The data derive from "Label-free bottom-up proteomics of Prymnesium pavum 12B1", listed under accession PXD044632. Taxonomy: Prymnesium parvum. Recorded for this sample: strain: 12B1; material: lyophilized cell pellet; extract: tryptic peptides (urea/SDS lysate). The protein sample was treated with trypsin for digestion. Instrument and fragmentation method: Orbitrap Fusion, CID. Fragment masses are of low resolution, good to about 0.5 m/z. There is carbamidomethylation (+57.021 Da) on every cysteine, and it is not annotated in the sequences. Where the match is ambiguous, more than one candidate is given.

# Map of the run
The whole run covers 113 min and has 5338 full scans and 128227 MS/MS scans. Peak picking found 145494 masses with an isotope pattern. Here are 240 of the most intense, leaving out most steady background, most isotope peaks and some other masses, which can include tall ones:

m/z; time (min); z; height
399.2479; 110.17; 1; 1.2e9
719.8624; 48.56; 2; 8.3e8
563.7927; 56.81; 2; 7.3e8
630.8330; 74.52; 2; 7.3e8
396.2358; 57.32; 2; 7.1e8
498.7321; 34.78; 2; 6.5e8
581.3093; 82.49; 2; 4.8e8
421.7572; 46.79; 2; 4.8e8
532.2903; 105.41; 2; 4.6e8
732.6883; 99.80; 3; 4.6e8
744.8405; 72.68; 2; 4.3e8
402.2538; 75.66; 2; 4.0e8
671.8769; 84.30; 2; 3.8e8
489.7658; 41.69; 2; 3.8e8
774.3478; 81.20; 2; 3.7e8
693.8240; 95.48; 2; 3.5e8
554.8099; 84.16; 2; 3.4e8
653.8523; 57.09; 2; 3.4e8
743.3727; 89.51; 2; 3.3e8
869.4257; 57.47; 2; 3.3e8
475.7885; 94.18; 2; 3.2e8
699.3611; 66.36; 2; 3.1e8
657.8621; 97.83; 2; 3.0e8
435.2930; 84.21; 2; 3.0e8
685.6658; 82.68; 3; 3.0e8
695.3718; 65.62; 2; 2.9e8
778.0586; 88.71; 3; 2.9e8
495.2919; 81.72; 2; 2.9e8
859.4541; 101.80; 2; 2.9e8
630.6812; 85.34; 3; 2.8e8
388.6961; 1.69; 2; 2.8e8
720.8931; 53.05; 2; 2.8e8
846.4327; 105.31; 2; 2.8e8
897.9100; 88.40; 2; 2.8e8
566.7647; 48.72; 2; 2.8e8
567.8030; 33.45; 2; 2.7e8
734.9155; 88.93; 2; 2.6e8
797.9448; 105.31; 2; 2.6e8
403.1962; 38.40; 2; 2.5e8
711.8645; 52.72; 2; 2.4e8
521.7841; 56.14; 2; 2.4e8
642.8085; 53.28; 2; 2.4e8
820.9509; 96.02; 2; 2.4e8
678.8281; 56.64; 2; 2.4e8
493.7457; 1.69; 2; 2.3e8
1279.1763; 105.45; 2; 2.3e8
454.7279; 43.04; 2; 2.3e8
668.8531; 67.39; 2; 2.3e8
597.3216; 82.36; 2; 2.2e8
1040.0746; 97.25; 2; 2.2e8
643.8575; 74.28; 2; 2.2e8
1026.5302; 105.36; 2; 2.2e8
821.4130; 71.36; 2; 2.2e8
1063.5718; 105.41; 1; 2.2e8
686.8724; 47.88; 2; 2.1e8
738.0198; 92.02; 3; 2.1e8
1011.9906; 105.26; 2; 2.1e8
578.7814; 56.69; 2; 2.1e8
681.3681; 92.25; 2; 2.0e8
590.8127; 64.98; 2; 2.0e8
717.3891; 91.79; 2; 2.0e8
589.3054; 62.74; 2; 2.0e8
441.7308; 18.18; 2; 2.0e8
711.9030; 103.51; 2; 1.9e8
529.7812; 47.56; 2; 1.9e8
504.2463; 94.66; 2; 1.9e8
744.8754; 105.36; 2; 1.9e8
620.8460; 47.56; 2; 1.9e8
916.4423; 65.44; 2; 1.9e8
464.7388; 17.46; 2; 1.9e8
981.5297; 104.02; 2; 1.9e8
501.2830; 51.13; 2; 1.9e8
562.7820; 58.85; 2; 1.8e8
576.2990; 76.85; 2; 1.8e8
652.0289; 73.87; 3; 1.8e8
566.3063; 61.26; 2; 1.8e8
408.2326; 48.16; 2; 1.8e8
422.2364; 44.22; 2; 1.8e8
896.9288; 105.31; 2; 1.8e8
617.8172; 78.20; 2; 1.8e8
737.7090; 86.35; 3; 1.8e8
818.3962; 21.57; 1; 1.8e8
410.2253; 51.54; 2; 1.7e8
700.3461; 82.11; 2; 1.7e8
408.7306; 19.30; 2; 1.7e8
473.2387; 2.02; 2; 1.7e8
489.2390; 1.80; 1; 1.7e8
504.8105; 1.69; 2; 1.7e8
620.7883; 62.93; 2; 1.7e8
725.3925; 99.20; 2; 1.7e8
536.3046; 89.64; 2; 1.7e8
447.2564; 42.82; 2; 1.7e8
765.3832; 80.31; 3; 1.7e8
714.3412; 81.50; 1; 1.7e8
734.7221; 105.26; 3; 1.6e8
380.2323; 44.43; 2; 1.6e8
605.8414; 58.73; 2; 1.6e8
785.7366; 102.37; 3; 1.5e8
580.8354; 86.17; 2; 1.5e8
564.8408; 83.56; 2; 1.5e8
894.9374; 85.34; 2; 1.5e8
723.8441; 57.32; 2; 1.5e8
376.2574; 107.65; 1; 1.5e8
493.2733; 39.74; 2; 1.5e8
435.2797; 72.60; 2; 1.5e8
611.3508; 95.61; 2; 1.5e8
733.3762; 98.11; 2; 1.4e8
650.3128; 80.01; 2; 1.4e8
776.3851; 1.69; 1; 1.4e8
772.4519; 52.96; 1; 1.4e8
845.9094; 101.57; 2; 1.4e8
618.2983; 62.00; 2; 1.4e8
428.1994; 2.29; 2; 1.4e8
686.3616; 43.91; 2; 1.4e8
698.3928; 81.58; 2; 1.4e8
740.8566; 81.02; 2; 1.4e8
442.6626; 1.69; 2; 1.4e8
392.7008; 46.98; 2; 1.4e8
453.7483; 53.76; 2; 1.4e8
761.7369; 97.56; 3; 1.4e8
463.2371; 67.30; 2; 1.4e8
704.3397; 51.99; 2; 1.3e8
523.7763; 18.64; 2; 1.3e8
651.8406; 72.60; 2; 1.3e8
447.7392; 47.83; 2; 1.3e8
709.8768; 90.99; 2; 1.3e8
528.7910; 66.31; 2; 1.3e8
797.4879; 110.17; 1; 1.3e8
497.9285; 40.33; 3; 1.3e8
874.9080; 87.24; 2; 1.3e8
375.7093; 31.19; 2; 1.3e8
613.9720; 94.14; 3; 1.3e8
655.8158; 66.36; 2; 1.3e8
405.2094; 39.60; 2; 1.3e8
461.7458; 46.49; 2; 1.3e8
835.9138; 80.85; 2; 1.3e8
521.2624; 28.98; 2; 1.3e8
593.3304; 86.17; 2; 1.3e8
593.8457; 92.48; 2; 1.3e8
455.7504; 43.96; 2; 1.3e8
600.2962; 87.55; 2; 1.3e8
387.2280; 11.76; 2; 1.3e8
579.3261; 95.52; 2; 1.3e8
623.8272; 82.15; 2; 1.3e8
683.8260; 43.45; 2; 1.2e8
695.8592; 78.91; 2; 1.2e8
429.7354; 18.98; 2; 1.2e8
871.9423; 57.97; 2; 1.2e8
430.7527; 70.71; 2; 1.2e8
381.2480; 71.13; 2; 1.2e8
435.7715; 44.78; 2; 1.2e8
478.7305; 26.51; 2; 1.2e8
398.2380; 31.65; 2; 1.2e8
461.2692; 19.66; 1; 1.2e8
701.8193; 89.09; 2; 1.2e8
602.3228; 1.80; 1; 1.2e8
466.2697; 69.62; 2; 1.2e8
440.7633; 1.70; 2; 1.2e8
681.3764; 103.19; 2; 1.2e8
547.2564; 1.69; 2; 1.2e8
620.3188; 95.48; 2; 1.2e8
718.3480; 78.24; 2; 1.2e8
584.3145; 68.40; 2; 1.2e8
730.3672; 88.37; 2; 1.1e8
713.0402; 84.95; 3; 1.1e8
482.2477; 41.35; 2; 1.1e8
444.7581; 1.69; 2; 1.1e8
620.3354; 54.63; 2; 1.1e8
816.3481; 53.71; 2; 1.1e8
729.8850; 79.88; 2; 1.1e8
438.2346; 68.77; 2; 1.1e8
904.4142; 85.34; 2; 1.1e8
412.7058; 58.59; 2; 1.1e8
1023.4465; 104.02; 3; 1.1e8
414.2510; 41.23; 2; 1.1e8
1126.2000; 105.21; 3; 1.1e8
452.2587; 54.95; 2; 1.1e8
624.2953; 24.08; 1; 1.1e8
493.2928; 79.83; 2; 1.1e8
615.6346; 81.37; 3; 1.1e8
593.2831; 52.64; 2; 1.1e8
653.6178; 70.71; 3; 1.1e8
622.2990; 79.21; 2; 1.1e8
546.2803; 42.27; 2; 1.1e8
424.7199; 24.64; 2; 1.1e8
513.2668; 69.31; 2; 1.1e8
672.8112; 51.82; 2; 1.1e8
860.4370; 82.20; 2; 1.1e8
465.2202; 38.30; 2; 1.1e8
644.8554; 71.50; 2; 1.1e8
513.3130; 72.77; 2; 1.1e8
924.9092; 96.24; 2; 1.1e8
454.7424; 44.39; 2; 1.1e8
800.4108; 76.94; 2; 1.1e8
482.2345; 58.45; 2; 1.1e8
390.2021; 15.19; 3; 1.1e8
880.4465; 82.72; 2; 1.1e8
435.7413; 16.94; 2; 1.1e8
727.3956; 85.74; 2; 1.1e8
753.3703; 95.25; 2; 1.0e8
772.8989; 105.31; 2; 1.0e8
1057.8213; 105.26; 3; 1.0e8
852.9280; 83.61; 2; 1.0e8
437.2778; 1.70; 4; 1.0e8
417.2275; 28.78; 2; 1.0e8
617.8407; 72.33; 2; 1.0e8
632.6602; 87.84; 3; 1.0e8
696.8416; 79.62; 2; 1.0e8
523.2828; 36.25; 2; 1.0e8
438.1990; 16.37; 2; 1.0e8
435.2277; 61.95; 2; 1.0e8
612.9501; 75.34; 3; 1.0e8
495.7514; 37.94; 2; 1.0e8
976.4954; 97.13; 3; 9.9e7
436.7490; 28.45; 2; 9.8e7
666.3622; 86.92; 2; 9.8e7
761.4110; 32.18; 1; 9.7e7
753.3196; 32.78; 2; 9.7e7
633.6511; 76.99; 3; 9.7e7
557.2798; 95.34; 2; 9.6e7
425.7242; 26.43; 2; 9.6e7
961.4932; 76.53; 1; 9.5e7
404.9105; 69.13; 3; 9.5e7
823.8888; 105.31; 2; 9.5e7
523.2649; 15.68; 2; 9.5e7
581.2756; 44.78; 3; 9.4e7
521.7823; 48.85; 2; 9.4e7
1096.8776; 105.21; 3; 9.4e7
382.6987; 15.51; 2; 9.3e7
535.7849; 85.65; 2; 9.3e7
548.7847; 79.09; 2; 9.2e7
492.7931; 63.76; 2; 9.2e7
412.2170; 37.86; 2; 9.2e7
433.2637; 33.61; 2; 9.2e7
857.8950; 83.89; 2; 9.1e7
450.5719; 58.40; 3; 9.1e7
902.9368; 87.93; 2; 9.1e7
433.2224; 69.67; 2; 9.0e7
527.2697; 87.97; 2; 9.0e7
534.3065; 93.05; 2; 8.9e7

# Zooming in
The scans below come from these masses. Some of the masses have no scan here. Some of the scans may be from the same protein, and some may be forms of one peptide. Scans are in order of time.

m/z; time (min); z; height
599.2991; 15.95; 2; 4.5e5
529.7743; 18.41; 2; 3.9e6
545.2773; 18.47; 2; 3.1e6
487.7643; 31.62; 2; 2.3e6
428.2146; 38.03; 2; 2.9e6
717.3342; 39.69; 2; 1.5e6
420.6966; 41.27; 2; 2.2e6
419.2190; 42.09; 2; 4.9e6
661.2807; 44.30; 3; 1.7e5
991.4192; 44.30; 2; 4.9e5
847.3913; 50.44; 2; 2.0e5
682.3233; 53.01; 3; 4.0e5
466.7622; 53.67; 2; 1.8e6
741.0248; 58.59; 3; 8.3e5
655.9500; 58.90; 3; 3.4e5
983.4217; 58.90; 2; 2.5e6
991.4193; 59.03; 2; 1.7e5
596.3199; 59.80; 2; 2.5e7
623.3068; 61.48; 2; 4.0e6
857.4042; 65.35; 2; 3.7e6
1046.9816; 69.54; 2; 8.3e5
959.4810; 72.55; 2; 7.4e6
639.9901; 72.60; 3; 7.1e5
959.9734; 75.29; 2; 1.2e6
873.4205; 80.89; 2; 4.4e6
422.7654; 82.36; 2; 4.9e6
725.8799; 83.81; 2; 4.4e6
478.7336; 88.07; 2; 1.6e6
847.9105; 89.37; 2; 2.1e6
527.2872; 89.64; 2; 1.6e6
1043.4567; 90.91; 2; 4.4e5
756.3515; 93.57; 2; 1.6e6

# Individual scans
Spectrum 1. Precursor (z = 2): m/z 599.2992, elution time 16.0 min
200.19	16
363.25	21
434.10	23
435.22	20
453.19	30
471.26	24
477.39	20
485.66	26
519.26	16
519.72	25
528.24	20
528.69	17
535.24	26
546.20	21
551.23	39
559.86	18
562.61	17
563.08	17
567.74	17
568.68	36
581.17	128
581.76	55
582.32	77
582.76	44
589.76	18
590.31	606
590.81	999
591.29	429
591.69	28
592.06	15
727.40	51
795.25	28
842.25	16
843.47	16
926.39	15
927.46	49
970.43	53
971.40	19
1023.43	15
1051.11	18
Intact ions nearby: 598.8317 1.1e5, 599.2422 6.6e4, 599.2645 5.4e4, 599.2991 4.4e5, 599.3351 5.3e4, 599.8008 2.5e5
Annotation: 363.25 is y3 +TSR | 477.39 is y4 +N | 727.40 is y6 +HI | 970.43 is y8 +QD | 535.24 is y9++ +V | 471.26 is b4 | 453.19 is b4-H2O | 200.19 is a2 | 971.40 is y8 isotope
Interpretation: QVQDHINTSR
How sure: confident, 99%
Source protein: Uncharacterized protein (AB1Y20_009519, A0AB34K4G8)

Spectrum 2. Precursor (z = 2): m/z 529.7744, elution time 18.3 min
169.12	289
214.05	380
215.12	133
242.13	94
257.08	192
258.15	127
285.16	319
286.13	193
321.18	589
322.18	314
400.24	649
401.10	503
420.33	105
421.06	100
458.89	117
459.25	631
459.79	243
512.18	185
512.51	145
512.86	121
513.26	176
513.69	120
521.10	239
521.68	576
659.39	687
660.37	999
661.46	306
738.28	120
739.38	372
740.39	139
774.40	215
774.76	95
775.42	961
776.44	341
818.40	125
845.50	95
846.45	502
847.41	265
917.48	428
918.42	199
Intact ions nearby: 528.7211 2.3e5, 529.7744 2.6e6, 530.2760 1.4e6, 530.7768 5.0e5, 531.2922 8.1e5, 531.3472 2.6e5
Annotation: 321.18 is y3 +SSK | 420.33 is y4 +V | 659.39 is y7 +PAA | 774.40 is y8 +D | 845.50 is y9 +A | 458.89 is y10++ +A | 214.05 is b3 +AAA | 285.16 is b4 +A | 400.24 is b5 +D | 738.28 is b9 | 257.08 is a4 | 521.10 is p-H2O++
Interpretation: AAAADPAAVSSK
How sure: confident, 99%
Source protein: Uncharacterized protein (AB1Y20_009519, A0AB34K4G8)

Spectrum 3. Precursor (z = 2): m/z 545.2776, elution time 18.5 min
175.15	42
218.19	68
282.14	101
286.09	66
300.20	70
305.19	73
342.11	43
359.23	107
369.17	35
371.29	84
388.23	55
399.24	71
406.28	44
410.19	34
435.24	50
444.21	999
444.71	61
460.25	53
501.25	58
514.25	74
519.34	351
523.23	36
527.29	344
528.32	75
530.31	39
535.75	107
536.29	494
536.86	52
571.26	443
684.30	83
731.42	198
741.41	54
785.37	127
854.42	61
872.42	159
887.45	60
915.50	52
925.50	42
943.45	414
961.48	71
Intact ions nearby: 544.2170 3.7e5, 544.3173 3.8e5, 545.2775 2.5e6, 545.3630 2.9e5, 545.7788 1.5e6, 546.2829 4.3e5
Annotation: 218.19 is y2 +AK | 305.19 is y3 +S | 406.28 is y4 +T | 519.34 is y5 +L | 731.42 is y7 +PD | 887.45 is y8 +R | 444.21 is y8++ | 359.23 is b3 +SDR | 571.26 is b5 +PD | 684.30 is b6 +L | 785.37 is b7 +T | 872.42 is b8 +S | 943.45 is b9 +A | 388.23 is y4-H2O | 501.25 is y5-H2O | 342.11 is b3-NH3 | 854.42 is b8-H2O | 925.50 is b9-H2O | 175.15 is a2 | 915.50 is a9 | 536.29 is p-H2O++
Interpretation: SDRPDLTSAK
How sure: confident, 99%
Source protein: Electron transfer flavoprotein subunit alpha (AB1Y20_009893, A0AB34K792)

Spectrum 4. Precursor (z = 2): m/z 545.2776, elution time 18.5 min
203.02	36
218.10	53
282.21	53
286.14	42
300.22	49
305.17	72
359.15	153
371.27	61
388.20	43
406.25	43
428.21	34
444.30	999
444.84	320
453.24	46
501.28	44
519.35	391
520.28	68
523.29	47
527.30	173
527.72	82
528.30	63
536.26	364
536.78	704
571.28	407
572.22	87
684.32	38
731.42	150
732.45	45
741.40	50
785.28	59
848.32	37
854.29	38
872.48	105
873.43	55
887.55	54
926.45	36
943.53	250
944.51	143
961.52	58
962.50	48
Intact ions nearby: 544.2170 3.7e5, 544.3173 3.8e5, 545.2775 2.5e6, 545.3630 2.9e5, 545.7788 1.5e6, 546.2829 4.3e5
The same precursor as scan 3 and at about the same time. The peaks in common include scan 3's b9, y2, y3, y4, y5, y7, y8 and y8++.
Annotation: 218.10 is y2 +AK | 305.17 is y3 +S | 406.25 is y4 +T | 519.35 is y5 +L | 731.42 is y7 +PD | 887.55 is y8 +R | 444.30 is y8++ | 203.02 is b2 +SD | 359.15 is b3 +R | 571.28 is b5 +PD | 684.32 is b6 +L | 785.28 is b7 +T | 872.48 is b8 +S | 943.53 is b9 +A | 388.20 is y4-H2O | 501.28 is y5-H2O | 926.45 is b9-NH3 | 428.21 is a4 | 536.26 is p-H2O++ | 520.28 is y5 isotope | 572.22 is b5 isotope | 732.45 is y7 isotope | 873.43 is b8 isotope | 944.51 is b9 isotope
Interpretation: SDRPDLTSAK
How sure: confident, 99%
Source protein: Electron transfer flavoprotein subunit alpha (AB1Y20_009893, A0AB34K792)

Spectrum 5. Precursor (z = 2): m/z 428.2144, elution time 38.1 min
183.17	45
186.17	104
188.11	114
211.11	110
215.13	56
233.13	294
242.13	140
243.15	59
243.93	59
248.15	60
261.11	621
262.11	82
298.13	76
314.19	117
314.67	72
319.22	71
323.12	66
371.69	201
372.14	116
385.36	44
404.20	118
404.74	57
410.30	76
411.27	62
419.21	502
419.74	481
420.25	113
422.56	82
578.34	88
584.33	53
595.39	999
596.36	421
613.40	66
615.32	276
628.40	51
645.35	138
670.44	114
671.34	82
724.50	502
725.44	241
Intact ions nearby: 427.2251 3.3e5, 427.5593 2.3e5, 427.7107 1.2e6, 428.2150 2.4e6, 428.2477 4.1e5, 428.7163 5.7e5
Annotation: 248.15 is y2 +TK | 319.22 is y3 +A | 595.39 is y5 +YL | 298.13 is y5++ | 724.50 is y6 +E | 261.11 is b2 +ME | 578.34 is y5-NH3 | 233.13 is a2 | 419.21 is p-H2O++ | 596.36 is y5 isotope | 725.44 is y6 isotope
Interpretation: MEYLATK
How sure: fairly confident, 90%
Source protein: Uncharacterized protein (AB1Y20_009519, A0AB34K4G8)

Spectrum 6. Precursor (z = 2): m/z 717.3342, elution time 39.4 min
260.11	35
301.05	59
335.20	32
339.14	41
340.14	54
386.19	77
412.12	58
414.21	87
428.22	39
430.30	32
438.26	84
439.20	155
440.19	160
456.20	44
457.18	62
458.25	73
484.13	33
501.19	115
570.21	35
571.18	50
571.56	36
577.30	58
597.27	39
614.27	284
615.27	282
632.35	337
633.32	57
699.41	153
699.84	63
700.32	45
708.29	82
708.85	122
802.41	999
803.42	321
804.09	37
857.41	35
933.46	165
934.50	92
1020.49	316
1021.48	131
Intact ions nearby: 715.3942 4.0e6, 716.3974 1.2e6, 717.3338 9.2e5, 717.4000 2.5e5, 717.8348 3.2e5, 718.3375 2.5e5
Annotation: 335.20 is y3 +STK | 577.30 is y7 | 802.41 is y9 +PQ | 933.46 is y10 +M | 1020.49 is y11 +S | 301.05 is b3 +ADN | 414.21 is b4 +L | 501.19 is b5 +S | 632.35 is b6 +M | 857.41 is b8 +PQ | 484.13 is b5-NH3 | 614.27 is b6-H2O | 386.19 is a4 | 708.29 is p-H2O++ | 633.32 is b6 isotope | 803.42 is y9 isotope | 934.50 is y10 isotope | 1021.48 is y11 isotope
Interpretation: ADNLSMPQGGGASTK
How sure: fairly confident, 90%
Source protein: Uncharacterized protein (AB1Y20_009519, A0AB34K4G8)

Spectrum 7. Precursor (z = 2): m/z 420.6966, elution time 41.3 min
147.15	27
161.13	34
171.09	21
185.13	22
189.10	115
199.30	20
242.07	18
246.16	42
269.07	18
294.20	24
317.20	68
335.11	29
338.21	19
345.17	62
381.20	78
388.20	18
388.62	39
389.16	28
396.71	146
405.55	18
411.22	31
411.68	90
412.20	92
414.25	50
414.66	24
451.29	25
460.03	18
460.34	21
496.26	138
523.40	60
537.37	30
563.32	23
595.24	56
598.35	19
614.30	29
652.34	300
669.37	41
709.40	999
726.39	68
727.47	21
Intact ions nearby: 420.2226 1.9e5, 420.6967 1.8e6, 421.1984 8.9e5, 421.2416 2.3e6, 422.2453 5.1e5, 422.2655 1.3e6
Annotation: 147.15 is y1 +K | 294.20 is y2 +F | 381.20 is y3 +S | 496.26 is y4 +D | 595.24 is y5 +V | 652.34 is y6 +G | 709.40 is y7 +G | 189.10 is b2 +MG | 246.16 is b3 +G | 345.17 is b4 +V | 460.34 is b5 +D | 171.09 is b2-H2O | 161.13 is a2 | 317.20 is a4 | 411.68 is p-H2O++
Interpretation: MGGVDSFK
How sure: confident, 99%
Source protein: Uncharacterized protein (AB1Y20_009519, A0AB34K4G8)

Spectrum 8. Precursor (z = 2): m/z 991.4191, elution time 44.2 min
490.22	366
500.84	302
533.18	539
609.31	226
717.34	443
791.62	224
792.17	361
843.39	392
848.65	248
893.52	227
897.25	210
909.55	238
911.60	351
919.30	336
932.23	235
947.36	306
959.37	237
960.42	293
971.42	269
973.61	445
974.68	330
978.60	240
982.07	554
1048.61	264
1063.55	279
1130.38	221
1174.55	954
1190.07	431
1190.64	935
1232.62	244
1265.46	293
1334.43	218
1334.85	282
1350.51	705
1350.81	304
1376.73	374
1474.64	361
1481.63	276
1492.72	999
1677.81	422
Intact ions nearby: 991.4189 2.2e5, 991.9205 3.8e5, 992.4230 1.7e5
Annotation: 490.22 is y5 | 717.34 is y7 +QV | 1190.64 is y11 | 1350.51 is y12 +C | 1481.63 is y13 +M | 792.17 is b8 | 1265.46 is b12 | 1492.72 is b14 +QV | 1677.81 is b16 +GQ | 982.07 is p-H2O++
Interpretation: AAVDSGMCPNDM[Oxidation]QVGQTGK
How sure: leaning, 75%
Other contenders: AAVDSGM[Oxidation]CPNDMQVGQTGK [doubtful, 15%]
Source protein: Electron transfer flavoprotein subunit alpha (AB1Y20_009893, A0AB34K792)

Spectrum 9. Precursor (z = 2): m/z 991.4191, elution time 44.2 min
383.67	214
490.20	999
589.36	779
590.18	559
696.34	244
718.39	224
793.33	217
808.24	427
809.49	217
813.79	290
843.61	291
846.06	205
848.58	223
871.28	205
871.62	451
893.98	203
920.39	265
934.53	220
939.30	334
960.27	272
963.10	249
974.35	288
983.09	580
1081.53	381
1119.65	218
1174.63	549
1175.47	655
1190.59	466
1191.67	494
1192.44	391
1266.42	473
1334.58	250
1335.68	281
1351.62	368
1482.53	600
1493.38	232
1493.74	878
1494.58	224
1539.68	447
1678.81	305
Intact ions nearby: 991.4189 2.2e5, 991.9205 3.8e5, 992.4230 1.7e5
Annotation: 490.20 is y5 | 589.36 is y6 +V | 848.58 is y8 +MQ | 1174.63 is y11 +PND | 1334.58 is y12 +C | 813.79 is y15++ +SGM[Oxidation] | 871.28 is y16++ +D | 920.39 is y17++ +V | 808.24 is b8
Interpretation: AAVDSGM[Oxidation]CPNDMQVGQTGK
How sure: confident, 99%
Source protein: Electron transfer flavoprotein subunit alpha (AB1Y20_009893, A0AB34K792)

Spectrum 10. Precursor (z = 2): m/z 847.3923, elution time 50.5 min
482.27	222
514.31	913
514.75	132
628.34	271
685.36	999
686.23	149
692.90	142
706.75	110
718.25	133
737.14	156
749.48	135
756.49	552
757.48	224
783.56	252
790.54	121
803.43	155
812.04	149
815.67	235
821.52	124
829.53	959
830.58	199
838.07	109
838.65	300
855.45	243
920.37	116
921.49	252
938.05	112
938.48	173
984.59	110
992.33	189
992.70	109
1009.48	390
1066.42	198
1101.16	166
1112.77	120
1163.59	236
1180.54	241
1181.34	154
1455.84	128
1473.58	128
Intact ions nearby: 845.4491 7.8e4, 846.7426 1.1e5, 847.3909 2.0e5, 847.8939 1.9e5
Annotation: 514.31 is y5 | 628.34 is y6 +N | 685.36 is y7 +G | 756.49 is y8 +A | 855.45 is y9 +V | 938.48 is b8 | 1009.48 is b9 +A | 1066.42 is b10 +G | 1180.54 is b11 +N | 920.37 is b8-H2O | 992.33 is b9-NH3 | 1473.58 is b14-NH3 | 838.65 is p-H2O++ | 686.23 is y7 isotope | 757.48 is y8 isotope | 1181.34 is b11 isotope
Interpretation: GTFM[Oxidation]EEQVAGNPNVGK
How sure: fairly confident, 90%
Source protein: Uncharacterized protein (AB1Y20_015532, A0AB34K1Q7)

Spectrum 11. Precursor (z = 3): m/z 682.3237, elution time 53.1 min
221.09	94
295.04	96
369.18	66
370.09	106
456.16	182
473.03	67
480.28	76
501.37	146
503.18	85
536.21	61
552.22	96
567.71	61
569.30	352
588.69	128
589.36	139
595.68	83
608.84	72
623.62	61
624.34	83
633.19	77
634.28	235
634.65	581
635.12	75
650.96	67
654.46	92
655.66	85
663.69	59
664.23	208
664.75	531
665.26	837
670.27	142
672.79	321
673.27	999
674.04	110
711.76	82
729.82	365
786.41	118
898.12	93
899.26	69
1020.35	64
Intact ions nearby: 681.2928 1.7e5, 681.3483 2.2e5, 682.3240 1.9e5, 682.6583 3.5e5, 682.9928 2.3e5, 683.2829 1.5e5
Annotation: 480.28 is y8++ | 608.84 is y10++ +QE | 673.27 is y11++ +E | 729.82 is y12++ +I | 786.41 is y13++ +L | 672.79 is b11++ | 456.16 is b4-H2O | 569.30 is b5-H2O
Interpretation: ETDQLIEQETREPEAEK
How sure: fairly confident, 90%
Source protein: PH domain-containing protein (AB1Y20_002444, A0AB34J7Z4)

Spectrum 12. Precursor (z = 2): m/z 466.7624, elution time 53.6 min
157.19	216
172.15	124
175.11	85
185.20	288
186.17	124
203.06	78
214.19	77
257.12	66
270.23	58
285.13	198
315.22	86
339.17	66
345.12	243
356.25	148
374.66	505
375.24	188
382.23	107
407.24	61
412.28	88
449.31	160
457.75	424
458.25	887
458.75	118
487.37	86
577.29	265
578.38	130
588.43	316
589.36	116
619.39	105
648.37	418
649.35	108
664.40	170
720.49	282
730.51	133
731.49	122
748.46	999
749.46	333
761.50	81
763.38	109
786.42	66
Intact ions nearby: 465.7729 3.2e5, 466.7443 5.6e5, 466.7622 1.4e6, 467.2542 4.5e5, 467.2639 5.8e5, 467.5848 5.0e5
Annotation: 487.37 is y4 | 588.43 is y5 +T | 748.46 is y6 +C | 374.66 is y6++ | 185.20 is b2 +AL | 345.12 is b3 +C | 786.42 is b7 | 356.25 is y3-H2O | 157.19 is a2 | 457.75 is p-H2O++ | 589.36 is y5 isotope | 749.46 is y6 isotope
Interpretation: ALCTLNIK
How sure: confident, 99%
Source protein: Uncharacterized protein (AB1Y20_009519, A0AB34K4G8)

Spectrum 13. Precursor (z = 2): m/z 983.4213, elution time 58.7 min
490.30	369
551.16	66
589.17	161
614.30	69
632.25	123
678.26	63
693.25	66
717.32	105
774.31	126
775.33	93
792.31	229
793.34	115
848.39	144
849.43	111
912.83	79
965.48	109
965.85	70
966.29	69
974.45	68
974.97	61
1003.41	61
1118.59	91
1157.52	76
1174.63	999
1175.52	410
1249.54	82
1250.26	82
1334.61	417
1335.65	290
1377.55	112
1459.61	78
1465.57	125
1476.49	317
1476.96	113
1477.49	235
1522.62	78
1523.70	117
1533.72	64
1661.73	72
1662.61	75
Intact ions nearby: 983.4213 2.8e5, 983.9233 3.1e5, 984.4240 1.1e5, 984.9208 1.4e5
Compared with scan 9, the neutral mass is about 16.00 Da lighter. The peaks in common include scan 9's y5, y6, y8, y11 and y12. Moved by the same mass: scan 9's b8 to 792.31.
Annotation: 490.30 is y5 | 589.17 is y6 +V | 717.32 is y7 +Q | 848.39 is y8 +M | 1174.63 is y11 +PND | 1334.61 is y12 +C | 1465.57 is y13 +M | 1522.62 is y14 +G | 632.25 is b7 | 792.31 is b8 +C | 1003.41 is b10 +PN | 1118.59 is b11 +D | 1249.54 is b12 +M | 1377.55 is b13 +Q | 1476.49 is b14 +V | 1533.72 is b15 +G | 1661.73 is b16 +Q | 1157.52 is y11-NH3 | 614.30 is b7-H2O | 774.31 is b8-H2O | 1459.61 is b14-NH3 | 974.45 is p-H2O++ | 793.34 is b8 isotope | 1175.52 is y11 isotope | 1335.65 is y12 isotope | 1662.61 is b16 isotope
Interpretation: AAVDSGMCPNDMQVGQTGK
How sure: confident, 99%
Source protein: Electron transfer flavoprotein subunit alpha (AB1Y20_009893, A0AB34K792)

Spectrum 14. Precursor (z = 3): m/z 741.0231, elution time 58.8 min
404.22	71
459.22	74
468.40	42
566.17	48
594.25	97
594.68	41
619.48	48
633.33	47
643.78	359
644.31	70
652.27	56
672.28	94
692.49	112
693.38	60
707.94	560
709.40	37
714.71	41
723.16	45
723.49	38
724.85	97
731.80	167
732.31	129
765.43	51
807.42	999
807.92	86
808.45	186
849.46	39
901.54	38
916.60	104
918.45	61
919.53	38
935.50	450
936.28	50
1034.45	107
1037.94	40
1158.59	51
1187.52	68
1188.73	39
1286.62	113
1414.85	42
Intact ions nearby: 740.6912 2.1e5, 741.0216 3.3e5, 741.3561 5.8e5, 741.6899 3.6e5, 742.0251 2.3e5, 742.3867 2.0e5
Annotation: 807.42 is y7 | 404.22 is y7++ | 935.50 is y8 +Q | 468.40 is y8++ | 1034.45 is y9 +V | 672.28 is b6 | 1187.52 is b11 | 594.25 is b11++ | 1286.62 is b12 +V | 643.78 is b12++ | 1414.85 is b13 +Q | 707.94 is b13++ | 918.45 is y8-NH3 | 919.53 is y8-NH3 isotope
Interpretation: KSSQQLADEEAVQPSEEFAK
How sure: fairly confident, 90%
Source protein: Uncharacterized protein (AB1Y20_009519, A0AB34K4G8)

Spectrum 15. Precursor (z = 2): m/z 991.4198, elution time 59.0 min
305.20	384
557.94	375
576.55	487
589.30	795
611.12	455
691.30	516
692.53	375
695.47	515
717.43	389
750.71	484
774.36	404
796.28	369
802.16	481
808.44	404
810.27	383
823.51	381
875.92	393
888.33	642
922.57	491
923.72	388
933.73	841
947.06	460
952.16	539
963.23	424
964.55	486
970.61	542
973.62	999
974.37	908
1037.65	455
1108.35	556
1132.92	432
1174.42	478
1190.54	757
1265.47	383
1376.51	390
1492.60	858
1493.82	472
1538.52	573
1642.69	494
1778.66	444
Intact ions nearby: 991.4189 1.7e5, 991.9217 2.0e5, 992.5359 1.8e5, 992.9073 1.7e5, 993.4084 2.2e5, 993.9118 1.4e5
Same precursor as scan 9, but 15 min later. The peaks in common include that scan's b8, y6 and y11.
Annotation: 305.20 is y3 +TGK | 589.30 is y6 +VGQ | 717.43 is y7 +Q | 963.23 is y9 +DM | 1174.42 is y11 +PN | 1538.52 is y14 +GM[Oxidation]C | 808.44 is b8 | 1265.47 is b12 | 1492.60 is b14 +QV | 1778.66 is b17 +GQT
Interpretation: AAVDSGM[Oxidation]CPNDMQVGQTGK
How sure: fairly confident, 85%
Other contenders: AAVDSGMCPNDM[Oxidation]QVGQTGK [doubtful, 5%]
Source protein: Electron transfer flavoprotein subunit alpha (AB1Y20_009893, A0AB34K792)

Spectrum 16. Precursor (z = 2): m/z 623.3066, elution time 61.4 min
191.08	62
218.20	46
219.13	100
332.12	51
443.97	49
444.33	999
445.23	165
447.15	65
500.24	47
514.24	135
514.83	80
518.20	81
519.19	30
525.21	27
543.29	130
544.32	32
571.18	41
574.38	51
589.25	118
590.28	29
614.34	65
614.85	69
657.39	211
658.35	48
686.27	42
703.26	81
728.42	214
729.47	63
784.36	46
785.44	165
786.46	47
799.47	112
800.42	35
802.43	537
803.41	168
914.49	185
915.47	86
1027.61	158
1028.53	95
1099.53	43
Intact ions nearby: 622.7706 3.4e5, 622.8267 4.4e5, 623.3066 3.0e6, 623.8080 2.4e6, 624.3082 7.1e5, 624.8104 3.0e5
Annotation: 218.20 is y2 +AK | 444.33 is y4 +PE | 543.29 is y5 +V | 657.39 is y6 +N | 728.42 is y7 +A | 799.47 is y8 +A | 914.49 is y9 +D | 1027.61 is y10 +L | 514.24 is y10++ | 219.13 is b2 +SM | 332.12 is b3 +L | 447.15 is b4 +D | 518.20 is b5 +A | 589.25 is b6 +A | 703.26 is b7 +N | 802.43 is b8 +V | 1028.53 is b10 +PE | 1099.53 is b11 +A | 500.24 is b5-H2O | 686.27 is b7-NH3 | 784.36 is b8-H2O | 785.44 is b8-NH3 | 191.08 is a2 | 614.34 is p-H2O++ | 445.23 is y4 isotope | 519.19 is b5 isotope | 544.32 is y5 isotope | 590.28 is b6 isotope | 658.35 is y6 isotope | 729.47 is y7 isotope | 786.46 is b8-NH3 isotope | 800.42 is y8 isotope | 803.41 is b8 isotope | 915.47 is y9 isotope
Interpretation: SMLDAANVPEAK
How sure: confident, 99%
Source protein: Uncharacterized protein (AB1Y20_009519, A0AB34K4G8)

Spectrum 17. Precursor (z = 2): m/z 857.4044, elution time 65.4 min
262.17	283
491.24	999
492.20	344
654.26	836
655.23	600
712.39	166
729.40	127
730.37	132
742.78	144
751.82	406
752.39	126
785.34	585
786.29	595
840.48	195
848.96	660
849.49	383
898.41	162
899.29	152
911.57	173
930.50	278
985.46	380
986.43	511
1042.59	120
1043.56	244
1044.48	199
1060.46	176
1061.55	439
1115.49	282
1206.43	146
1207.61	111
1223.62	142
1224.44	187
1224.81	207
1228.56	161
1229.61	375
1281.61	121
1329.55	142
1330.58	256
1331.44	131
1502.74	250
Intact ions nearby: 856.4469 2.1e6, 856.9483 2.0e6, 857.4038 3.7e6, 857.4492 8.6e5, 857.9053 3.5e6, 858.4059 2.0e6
Annotation: 262.17 is y2 +SR | 491.24 is y5 +GGD | 654.26 is y6 +Y | 785.34 is y7 +M | 898.41 is y8 +L | 985.46 is y9 +S | 1228.56 is y11 +NE | 1329.55 is y12 +T | 751.82 is y14++ +TA | 729.40 is b7 | 1060.46 is b10 +SLM | 1223.62 is b11 +Y | 712.39 is b7-NH3 | 911.57 is b9-H2O | 1042.59 is b10-H2O | 1043.56 is b10-NH3 | 492.20 is y5 isotope | 1044.48 is b10-NH3 isotope
Interpretation: IVTATNESLMYGGDSR
How sure: confident, 99%
Source protein: Uncharacterized protein (AB1Y20_009519, A0AB34K4G8)

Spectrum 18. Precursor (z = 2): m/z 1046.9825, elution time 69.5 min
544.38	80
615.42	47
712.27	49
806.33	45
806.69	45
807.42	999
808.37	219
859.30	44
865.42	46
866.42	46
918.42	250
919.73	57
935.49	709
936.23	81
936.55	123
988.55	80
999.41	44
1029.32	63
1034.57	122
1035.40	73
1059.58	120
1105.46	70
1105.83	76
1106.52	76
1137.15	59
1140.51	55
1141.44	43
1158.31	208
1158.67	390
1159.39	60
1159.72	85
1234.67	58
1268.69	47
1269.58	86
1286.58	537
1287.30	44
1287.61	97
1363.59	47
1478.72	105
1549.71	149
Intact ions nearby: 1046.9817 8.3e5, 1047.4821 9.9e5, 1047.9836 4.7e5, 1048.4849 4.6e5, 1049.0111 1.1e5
Against scan 14, this peptide measures about 128.10 Da lighter. Shared peaks include scan 14's y7, y8 and y9. Shifted by that mass: scan 14's b6 to 544.38 (b5 here), b11 to 1059.58 (b10 here), b12 to 1158.67 (b11 here), b13 to 1286.58 (b12 here).
Annotation: 807.42 is y7 | 935.49 is y8 +Q | 1034.57 is y9 +V | 1105.46 is y10 +A | 1234.67 is y11 +E | 1363.59 is y12 +E | 1478.72 is y13 +D | 1549.71 is y14 +A | 544.38 is b5 | 615.42 is b6 +A | 859.30 is b8 +DE | 988.55 is b9 +E | 1059.58 is b10 +A | 1158.67 is b11 +V | 1286.58 is b12 +Q | 918.42 is y8-NH3 | 712.27 is b7-H2O | 1140.51 is b11-H2O | 1268.69 is b12-H2O | 1269.58 is b12-NH3 | 808.37 is y7 isotope | 1035.40 is y9 isotope
Interpretation: SSQQLADEEAVQPSEEFAK
How sure: fairly confident, 90%
Source protein: Uncharacterized protein (AB1Y20_009519, A0AB34K4G8)

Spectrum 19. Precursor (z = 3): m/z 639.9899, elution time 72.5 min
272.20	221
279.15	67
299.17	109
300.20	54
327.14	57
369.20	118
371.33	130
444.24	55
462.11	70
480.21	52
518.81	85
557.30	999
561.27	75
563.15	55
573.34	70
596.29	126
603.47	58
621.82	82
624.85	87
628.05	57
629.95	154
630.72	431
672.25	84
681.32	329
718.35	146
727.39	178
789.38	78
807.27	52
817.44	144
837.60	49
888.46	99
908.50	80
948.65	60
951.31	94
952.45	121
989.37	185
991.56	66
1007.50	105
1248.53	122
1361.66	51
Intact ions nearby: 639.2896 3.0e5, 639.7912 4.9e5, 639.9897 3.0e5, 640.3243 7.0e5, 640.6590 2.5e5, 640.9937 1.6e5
Annotation: 557.30 is y6 | 279.15 is y6++ | 727.39 is y8 +GL | 888.46 is y20++ | 718.35 is b9 | 789.38 is b10 +A | 596.29 is b14++ | 1248.53 is b15 +G | 624.85 is b15++ | 1361.66 is b16 +L | 681.32 is b16++ | 672.25 is b16-H2O++
Interpretation: AATSGGTATASPFAGLPAANGK
How sure: fairly confident, 90%
Source protein: Electron transfer flavoprotein subunit alpha (AB1Y20_009893, A0AB34K792)

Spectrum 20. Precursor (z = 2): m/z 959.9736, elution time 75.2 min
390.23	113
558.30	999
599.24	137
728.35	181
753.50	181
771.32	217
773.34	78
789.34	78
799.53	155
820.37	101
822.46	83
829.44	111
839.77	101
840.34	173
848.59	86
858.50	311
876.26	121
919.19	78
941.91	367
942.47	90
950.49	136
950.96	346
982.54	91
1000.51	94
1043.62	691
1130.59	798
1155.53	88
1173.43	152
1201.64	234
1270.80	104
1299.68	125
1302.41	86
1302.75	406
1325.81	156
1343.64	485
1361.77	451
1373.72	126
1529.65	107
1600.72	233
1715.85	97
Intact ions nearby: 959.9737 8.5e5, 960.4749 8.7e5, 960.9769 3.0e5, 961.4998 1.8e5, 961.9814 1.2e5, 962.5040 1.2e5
Annotation: 390.23 is y4 | 558.30 is y6 +PA | 728.35 is y8 +GL | 799.53 is y9 +A | 1043.62 is y11 +PF | 1130.59 is y12 +S | 1201.64 is y13 +A | 1302.75 is y14 +T | 1373.72 is y15 +A | 789.34 is b10 | 876.26 is b11 +S | 1361.77 is b16 | 1529.65 is b18 +PA | 1600.72 is b19 +A | 1715.85 is b20 +N[Deamidated] | 829.44 is y19-H2O++ | 599.24 is b8-H2O | 771.32 is b10-H2O | 858.50 is b11-H2O | 1173.43 is b14-H2O | 1343.64 is b16-H2O | 950.96 is p-H2O++
Interpretation: AATSGGTATASPFAGLPAAN[Deamidated]GK
How sure: fairly confident, 95%
Source protein: Electron transfer flavoprotein subunit alpha (AB1Y20_009893, A0AB34K792)

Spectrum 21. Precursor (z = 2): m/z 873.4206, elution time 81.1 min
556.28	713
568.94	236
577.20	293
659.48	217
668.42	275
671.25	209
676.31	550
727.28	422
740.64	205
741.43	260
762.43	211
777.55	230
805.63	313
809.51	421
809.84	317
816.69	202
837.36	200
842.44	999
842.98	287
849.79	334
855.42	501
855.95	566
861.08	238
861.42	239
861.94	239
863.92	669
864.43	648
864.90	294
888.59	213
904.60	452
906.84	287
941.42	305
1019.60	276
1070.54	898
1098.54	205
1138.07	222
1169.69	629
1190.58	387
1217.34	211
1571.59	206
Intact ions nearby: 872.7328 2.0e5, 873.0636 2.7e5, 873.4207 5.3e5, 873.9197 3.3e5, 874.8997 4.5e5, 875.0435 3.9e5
Annotation: 556.28 is y5 | 727.28 is y7 +GN | 842.44 is y8 +D | 941.42 is y9 +V | 1070.54 is y10 +E | 1169.69 is y11 +V | 577.20 is b5 | 676.31 is b6 +V | 805.63 is b7 +E | 904.60 is b8 +V | 1019.60 is b9 +D | 1190.58 is b11 +GN | 1571.59 is b15 | 659.48 is b6-NH3 | 777.55 is a7 | 863.92 is p-H2O++
Interpretation: YGDQIVEVDGNPLNGR
How sure: fairly confident, 90%
Source protein: Uncharacterized protein (AB1Y20_009519, A0AB34K4G8)

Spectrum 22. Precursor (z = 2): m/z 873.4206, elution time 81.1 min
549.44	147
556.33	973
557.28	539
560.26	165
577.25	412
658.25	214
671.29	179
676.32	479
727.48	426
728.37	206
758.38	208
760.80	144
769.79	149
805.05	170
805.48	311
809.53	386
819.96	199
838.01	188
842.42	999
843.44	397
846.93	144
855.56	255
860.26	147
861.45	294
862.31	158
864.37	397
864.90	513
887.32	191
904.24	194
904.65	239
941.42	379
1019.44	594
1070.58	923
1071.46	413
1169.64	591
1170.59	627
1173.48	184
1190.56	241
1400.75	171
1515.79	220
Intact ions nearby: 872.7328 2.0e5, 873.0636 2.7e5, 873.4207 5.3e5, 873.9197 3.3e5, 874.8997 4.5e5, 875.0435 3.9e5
The same precursor as scan 21 and at about the same time. Recurring here: scan 21's b9, b11, y5, y7, y8, y9, y10 and y11.
Annotation: 556.33 is y5 | 727.48 is y7 +GN | 842.42 is y8 +D | 941.42 is y9 +V | 1070.58 is y10 +E | 1169.64 is y11 +V | 577.25 is b5 | 676.32 is b6 +V | 805.48 is b7 +E | 1019.44 is b9 +VD | 1190.56 is b11 +GN | 1400.75 is b13 +PL | 560.26 is b5-NH3 | 658.25 is b6-H2O | 1173.48 is b11-NH3 | 864.90 is p-H2O++ | 728.37 is y7 isotope | 843.44 is y8 isotope | 1071.46 is y10 isotope
Interpretation: YGDQIVEVDGNPLNGR
How sure: fairly confident, 90%
Source protein: Uncharacterized protein (AB1Y20_009519, A0AB34K4G8)

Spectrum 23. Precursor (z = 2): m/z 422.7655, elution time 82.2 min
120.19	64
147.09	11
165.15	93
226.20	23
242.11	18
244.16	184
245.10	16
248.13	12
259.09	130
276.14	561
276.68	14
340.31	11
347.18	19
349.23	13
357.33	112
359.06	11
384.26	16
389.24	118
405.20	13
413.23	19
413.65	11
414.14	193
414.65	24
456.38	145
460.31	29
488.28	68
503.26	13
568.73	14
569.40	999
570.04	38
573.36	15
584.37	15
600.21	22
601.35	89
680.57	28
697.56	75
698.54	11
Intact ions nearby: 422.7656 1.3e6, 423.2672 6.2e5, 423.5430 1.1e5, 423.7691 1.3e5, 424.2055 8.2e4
Annotation: 244.16 is y2 +PK | 357.33 is y3 +L | 456.38 is y4 +V | 569.40 is y5 +L | 697.56 is y6 +Q | 276.14 is b2 +FQ | 389.24 is b3 +L | 488.28 is b4 +V | 601.35 is b5 +L | 226.20 is y2-H2O | 259.09 is b2-NH3 | 460.31 is a4
Interpretation: FQLVLPK
How sure: confident, 99%
Source protein: Uncharacterized protein (AB1Y20_009519, A0AB34K4G8)

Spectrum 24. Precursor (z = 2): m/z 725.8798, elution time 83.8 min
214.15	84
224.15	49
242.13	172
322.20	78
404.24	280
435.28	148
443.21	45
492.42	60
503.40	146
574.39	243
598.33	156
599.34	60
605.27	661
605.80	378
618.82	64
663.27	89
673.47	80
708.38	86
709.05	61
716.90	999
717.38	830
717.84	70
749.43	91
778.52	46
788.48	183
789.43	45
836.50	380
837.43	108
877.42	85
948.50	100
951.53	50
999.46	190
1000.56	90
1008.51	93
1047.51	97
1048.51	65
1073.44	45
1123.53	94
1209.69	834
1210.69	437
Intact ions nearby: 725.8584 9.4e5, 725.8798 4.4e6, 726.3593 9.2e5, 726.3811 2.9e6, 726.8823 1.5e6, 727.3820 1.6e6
Annotation: 492.42 is y4 | 749.43 is y6 +EQ | 836.50 is y7 +S | 999.46 is y8 +Y | 1209.69 is y10 +PL | 605.27 is y10++ | 242.13 is b2 +QL | 224.15 is b2-H2O | 322.20 is b3-NH3 | 435.28 is b4-NH3 | 598.33 is b5-NH3 | 1073.44 is b9-NH3 | 214.15 is a2 | 716.90 is p-H2O++ | 599.34 is b5-NH3 isotope | 837.43 is y7 isotope | 1000.56 is y8 isotope | 1210.69 is y10 isotope
Interpretation: QLPLYSEQMLTK
How sure: fairly confident, 90%
Source protein: Uncharacterized protein (AB1Y20_009519, A0AB34K4G8)

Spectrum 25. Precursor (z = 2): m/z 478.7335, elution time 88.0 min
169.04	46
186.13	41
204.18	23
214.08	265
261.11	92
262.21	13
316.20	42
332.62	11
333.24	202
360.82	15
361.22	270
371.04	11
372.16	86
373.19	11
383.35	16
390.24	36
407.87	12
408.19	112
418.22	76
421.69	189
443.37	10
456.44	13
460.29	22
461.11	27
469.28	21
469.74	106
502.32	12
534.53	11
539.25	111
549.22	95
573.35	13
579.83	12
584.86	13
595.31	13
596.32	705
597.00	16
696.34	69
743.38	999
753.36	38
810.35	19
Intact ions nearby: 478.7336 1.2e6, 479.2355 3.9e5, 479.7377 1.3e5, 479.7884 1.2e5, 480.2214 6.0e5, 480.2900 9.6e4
Annotation: 204.18 is y2 +GK | 261.11 is y3 +G | 408.19 is y4 +F | 539.25 is y5 +M | 596.32 is y6 +G | 743.38 is y7 +F | 372.16 is y7++ | 421.69 is y8++ +V | 214.08 is b3 +GGV | 361.22 is b4 +F | 418.22 is b5 +G | 549.22 is b6 +M | 696.34 is b7 +F | 753.36 is b8 +G | 810.35 is b9 +G | 333.24 is a4 | 469.74 is p-H2O++
Interpretation: GGVFGMFGGK
How sure: confident, 99%
Source protein: Uncharacterized protein (AB1Y20_009519, A0AB34K4G8)

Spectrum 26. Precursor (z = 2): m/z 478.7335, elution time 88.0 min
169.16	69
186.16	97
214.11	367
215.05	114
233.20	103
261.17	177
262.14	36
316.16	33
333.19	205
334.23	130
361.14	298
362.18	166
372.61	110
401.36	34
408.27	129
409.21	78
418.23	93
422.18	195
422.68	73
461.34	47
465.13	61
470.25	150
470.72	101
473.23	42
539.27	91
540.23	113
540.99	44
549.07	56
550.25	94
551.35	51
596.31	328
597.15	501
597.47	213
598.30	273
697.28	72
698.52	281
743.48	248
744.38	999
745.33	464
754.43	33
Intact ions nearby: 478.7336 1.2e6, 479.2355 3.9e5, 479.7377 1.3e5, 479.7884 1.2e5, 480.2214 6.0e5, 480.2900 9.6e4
Same precursor as scan 25 and at about the same time. Shared peaks include scan 25's b3, b4, b5, y3, y4, y5, y6 and y7.
Annotation: 261.17 is y3 +GGK | 408.27 is y4 +F | 539.27 is y5 +M | 596.31 is y6 +G | 743.48 is y7 +F | 214.11 is b3 +GGV | 361.14 is b4 +F | 418.23 is b5 +G | 333.19 is a4 | 186.16 is a3 or y2-H2O
Interpretation: GGVFGMFGGK
How sure: confident, 99%
Source protein: Uncharacterized protein (AB1Y20_009519, A0AB34K4G8)

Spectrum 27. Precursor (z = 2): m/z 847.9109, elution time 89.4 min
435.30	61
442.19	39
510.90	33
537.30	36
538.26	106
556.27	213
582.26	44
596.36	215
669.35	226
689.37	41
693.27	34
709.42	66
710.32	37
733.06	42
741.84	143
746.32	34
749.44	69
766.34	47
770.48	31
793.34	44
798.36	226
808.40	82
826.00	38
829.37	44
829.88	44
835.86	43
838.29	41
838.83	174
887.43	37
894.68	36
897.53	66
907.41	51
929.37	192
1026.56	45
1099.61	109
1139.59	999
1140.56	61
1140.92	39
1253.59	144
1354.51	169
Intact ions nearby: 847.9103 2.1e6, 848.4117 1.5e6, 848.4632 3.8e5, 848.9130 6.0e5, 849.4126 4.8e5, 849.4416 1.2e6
Annotation: 435.30 is y4 | 582.26 is y5 +F | 669.35 is y6 +S | 798.36 is y7 +E | 929.37 is y8 +M | 1139.59 is y10 +PI | 1253.59 is y11 +N | 1354.51 is y12 +T | 741.84 is y13++ +Q | 442.19 is b4 | 556.27 is b5 +N | 766.34 is b7 +PI | 897.53 is b8 +M | 1026.56 is b9 +E | 538.26 is b5-H2O | 749.44 is b7-NH3 | 838.83 is p-H2O++ | 1140.56 is y10 isotope
Interpretation: VLQTNPIMESFGCAK
How sure: confident, 99%
Source protein: Uncharacterized protein (AB1Y20_009519, A0AB34K4G8)

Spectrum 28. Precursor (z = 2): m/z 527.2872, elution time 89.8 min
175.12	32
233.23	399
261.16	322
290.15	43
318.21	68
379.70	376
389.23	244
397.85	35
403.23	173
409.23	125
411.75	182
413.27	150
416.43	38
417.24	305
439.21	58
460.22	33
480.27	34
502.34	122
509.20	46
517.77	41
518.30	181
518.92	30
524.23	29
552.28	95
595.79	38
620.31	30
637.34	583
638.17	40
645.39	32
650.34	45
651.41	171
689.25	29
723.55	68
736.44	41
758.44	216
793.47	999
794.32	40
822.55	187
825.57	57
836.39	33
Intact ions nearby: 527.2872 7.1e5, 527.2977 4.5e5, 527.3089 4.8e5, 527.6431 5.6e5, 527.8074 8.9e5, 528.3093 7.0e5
Annotation: 175.12 is y1 +R | 409.23 is y3 +SF | 524.23 is y4 +D | 637.34 is y5 +I | 736.44 is y6 +V | 793.47 is y7 +G | 261.16 is b2 +FI | 318.21 is b3 +G | 417.24 is b4 +V | 645.39 is b6 +ID | 620.31 is y5-NH3 | 233.23 is a2 | 290.15 is a3 | 389.23 is a4 | 502.34 is a5 | 518.30 is p-H2O++ | 638.17 is y5 isotope | 794.32 is y7 isotope
Interpretation: FIGVIDSFR
How sure: confident, 99%
Source protein: Uncharacterized protein (AB1Y20_009519, A0AB34K4G8)

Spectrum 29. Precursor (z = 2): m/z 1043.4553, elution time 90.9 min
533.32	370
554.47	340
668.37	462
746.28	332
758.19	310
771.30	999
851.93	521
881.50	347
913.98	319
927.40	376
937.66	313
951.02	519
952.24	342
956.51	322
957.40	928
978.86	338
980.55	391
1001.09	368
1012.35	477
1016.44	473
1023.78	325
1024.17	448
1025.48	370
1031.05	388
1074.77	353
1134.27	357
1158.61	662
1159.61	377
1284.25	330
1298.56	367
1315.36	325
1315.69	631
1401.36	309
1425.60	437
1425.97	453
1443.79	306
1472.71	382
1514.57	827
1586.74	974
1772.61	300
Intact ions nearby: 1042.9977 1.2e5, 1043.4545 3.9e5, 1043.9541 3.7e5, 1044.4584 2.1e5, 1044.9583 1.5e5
Annotation: 771.30 is y6 | 957.40 is y7 +W | 1472.71 is y12 | 1586.74 is y13 +N | 1772.61 is y15 +GE | 951.02 is y16++ +Q | 1315.69 is b12 | 1514.57 is b14 +AQ | 1012.35 is b10-H2O
Interpretation: NAQGENAETDVWAQYDFK
How sure: fairly confident, 90%
Source protein: Uncharacterized protein (AB1Y20_009519, A0AB34K4G8)

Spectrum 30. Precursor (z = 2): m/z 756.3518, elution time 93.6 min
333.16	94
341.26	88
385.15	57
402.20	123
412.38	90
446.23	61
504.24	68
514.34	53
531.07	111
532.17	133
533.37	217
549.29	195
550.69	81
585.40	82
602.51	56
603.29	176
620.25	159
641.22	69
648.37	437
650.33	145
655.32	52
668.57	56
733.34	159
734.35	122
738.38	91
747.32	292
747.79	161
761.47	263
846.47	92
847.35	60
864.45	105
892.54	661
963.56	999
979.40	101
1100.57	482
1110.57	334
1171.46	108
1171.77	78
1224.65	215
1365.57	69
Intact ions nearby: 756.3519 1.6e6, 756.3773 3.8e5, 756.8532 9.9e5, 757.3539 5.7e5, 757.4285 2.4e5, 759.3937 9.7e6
Annotation: 333.16 is y3 +ADK | 446.23 is y4 +L | 533.37 is y5 +S | 648.37 is y6 +D | 761.47 is y7 +L | 892.54 is y8 +M | 963.56 is y9 +A | 1110.57 is y10 +F | 1224.65 is y11 +N | 402.20 is b4 | 549.29 is b5 +F | 620.25 is b6 +A | 864.45 is b8 +ML | 979.40 is b9 +D | 1365.57 is b13 | 668.57 is y12-H2O++ | 385.15 is b4-NH3 | 532.17 is b5-NH3 | 603.29 is b6-NH3 | 733.34 is b7-H2O | 846.47 is b8-H2O | 747.32 is p-H2O++
Interpretation: TGENFAMLDSLADK
How sure: confident, 99%
Source protein: Electron transfer flavoprotein subunit alpha (AB1Y20_009893, A0AB34K792)

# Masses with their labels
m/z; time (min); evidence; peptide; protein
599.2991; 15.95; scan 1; QVQDHINTSR; Uncharacterized protein (A0AB34K4G8)
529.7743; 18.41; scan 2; AAAADPAAVSSK; Uncharacterized protein (A0AB34K4G8)
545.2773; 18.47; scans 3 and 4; SDRPDLTSAK; Electron transfer flavoprotein subunit alpha (A0AB34K792)
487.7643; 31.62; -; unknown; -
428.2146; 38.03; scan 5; MEYLATK; Uncharacterized protein (A0AB34K4G8)
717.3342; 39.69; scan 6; ADNLSMPQGGGASTK; Uncharacterized protein (A0AB34K4G8)
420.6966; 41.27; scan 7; MGGVDSFK; Uncharacterized protein (A0AB34K4G8)
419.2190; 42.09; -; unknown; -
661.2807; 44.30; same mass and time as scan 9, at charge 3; AAVDSGM[Oxidation]CPNDMQVGQTGK; Electron transfer flavoprotein subunit alpha (A0AB34K792)
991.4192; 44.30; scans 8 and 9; AAVDSGM[Oxidation]CPNDMQVGQTGK; Electron transfer flavoprotein subunit alpha (A0AB34K792)
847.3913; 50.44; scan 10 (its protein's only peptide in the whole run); GTFM[Oxidation]EEQVAGNPNVGK; Uncharacterized protein (A0AB34K1Q7) (rests on one peptide)
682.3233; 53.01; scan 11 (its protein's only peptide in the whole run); ETDQLIEQETREPEAEK; PH domain-containing protein (A0AB34J7Z4) (rests on one peptide)
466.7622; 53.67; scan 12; ALCTLNIK; Uncharacterized protein (A0AB34K4G8)
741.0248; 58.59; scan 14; KSSQQLADEEAVQPSEEFAK; Uncharacterized protein (A0AB34K4G8)
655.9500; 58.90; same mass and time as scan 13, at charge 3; AAVDSGMCPNDMQVGQTGK; Electron transfer flavoprotein subunit alpha (A0AB34K792)
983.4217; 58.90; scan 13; AAVDSGMCPNDMQVGQTGK; Electron transfer flavoprotein subunit alpha (A0AB34K792)
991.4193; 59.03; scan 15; AAVDSGM[Oxidation]CPNDMQVGQTGK (site uncertain); Electron transfer flavoprotein subunit alpha (A0AB34K792)
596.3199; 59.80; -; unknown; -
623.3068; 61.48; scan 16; SMLDAANVPEAK; Uncharacterized protein (A0AB34K4G8)
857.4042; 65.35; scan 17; IVTATNESLMYGGDSR; Uncharacterized protein (A0AB34K4G8)
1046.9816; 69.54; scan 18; SSQQLADEEAVQPSEEFAK; Uncharacterized protein (A0AB34K4G8)
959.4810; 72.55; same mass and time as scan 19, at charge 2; AATSGGTATASPFAGLPAANGK; Electron transfer flavoprotein subunit alpha (A0AB34K792)
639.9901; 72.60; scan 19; AATSGGTATASPFAGLPAANGK; Electron transfer flavoprotein subunit alpha (A0AB34K792)
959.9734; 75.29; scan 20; AATSGGTATASPFAGLPAAN[Deamidated]GK; Electron transfer flavoprotein subunit alpha (A0AB34K792)
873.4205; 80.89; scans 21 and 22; YGDQIVEVDGNPLNGR; Uncharacterized protein (A0AB34K4G8)
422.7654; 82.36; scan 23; FQLVLPK; Uncharacterized protein (A0AB34K4G8)
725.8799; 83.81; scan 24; QLPLYSEQMLTK; Uncharacterized protein (A0AB34K4G8)
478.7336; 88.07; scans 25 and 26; GGVFGMFGGK; Uncharacterized protein (A0AB34K4G8)
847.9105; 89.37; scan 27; VLQTNPIMESFGCAK; Uncharacterized protein (A0AB34K4G8)
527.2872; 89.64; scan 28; FIGVIDSFR; Uncharacterized protein (A0AB34K4G8)
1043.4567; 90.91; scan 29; NAQGENAETDVWAQYDFK; Uncharacterized protein (A0AB34K4G8)
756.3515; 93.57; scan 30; TGENFAMLDSLADK; Electron transfer flavoprotein subunit alpha (A0AB34K792)

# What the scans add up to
- Scans 1, 2, 5, 6, 7, 12, 14, 16, 17, 18, 21, 22, 23, 24, 25, 26, 27, 28 and 29: 17 peptides of Uncharacterized protein (AB1Y20_009519, A0AB34K4G8). These scans cover residues 61-72, 143-157, 217-224, 310-317, 351-366, 545-553, 623-629, 641-652, 675-681, 809-828, 861-878, 1006-1015, 1070-1085, 1209-1220, 1247-1261 and 1365-1374 of its 1374 residues.
- Scans 3, 4, 8, 9, 13, 15, 19, 20 and 30: 4 peptides of Electron transfer flavoprotein subunit alpha (AB1Y20_009893, A0AB34K792). These scans cover residues 165-186, 197-206, 217-230 and 240-258 of its 322 residues.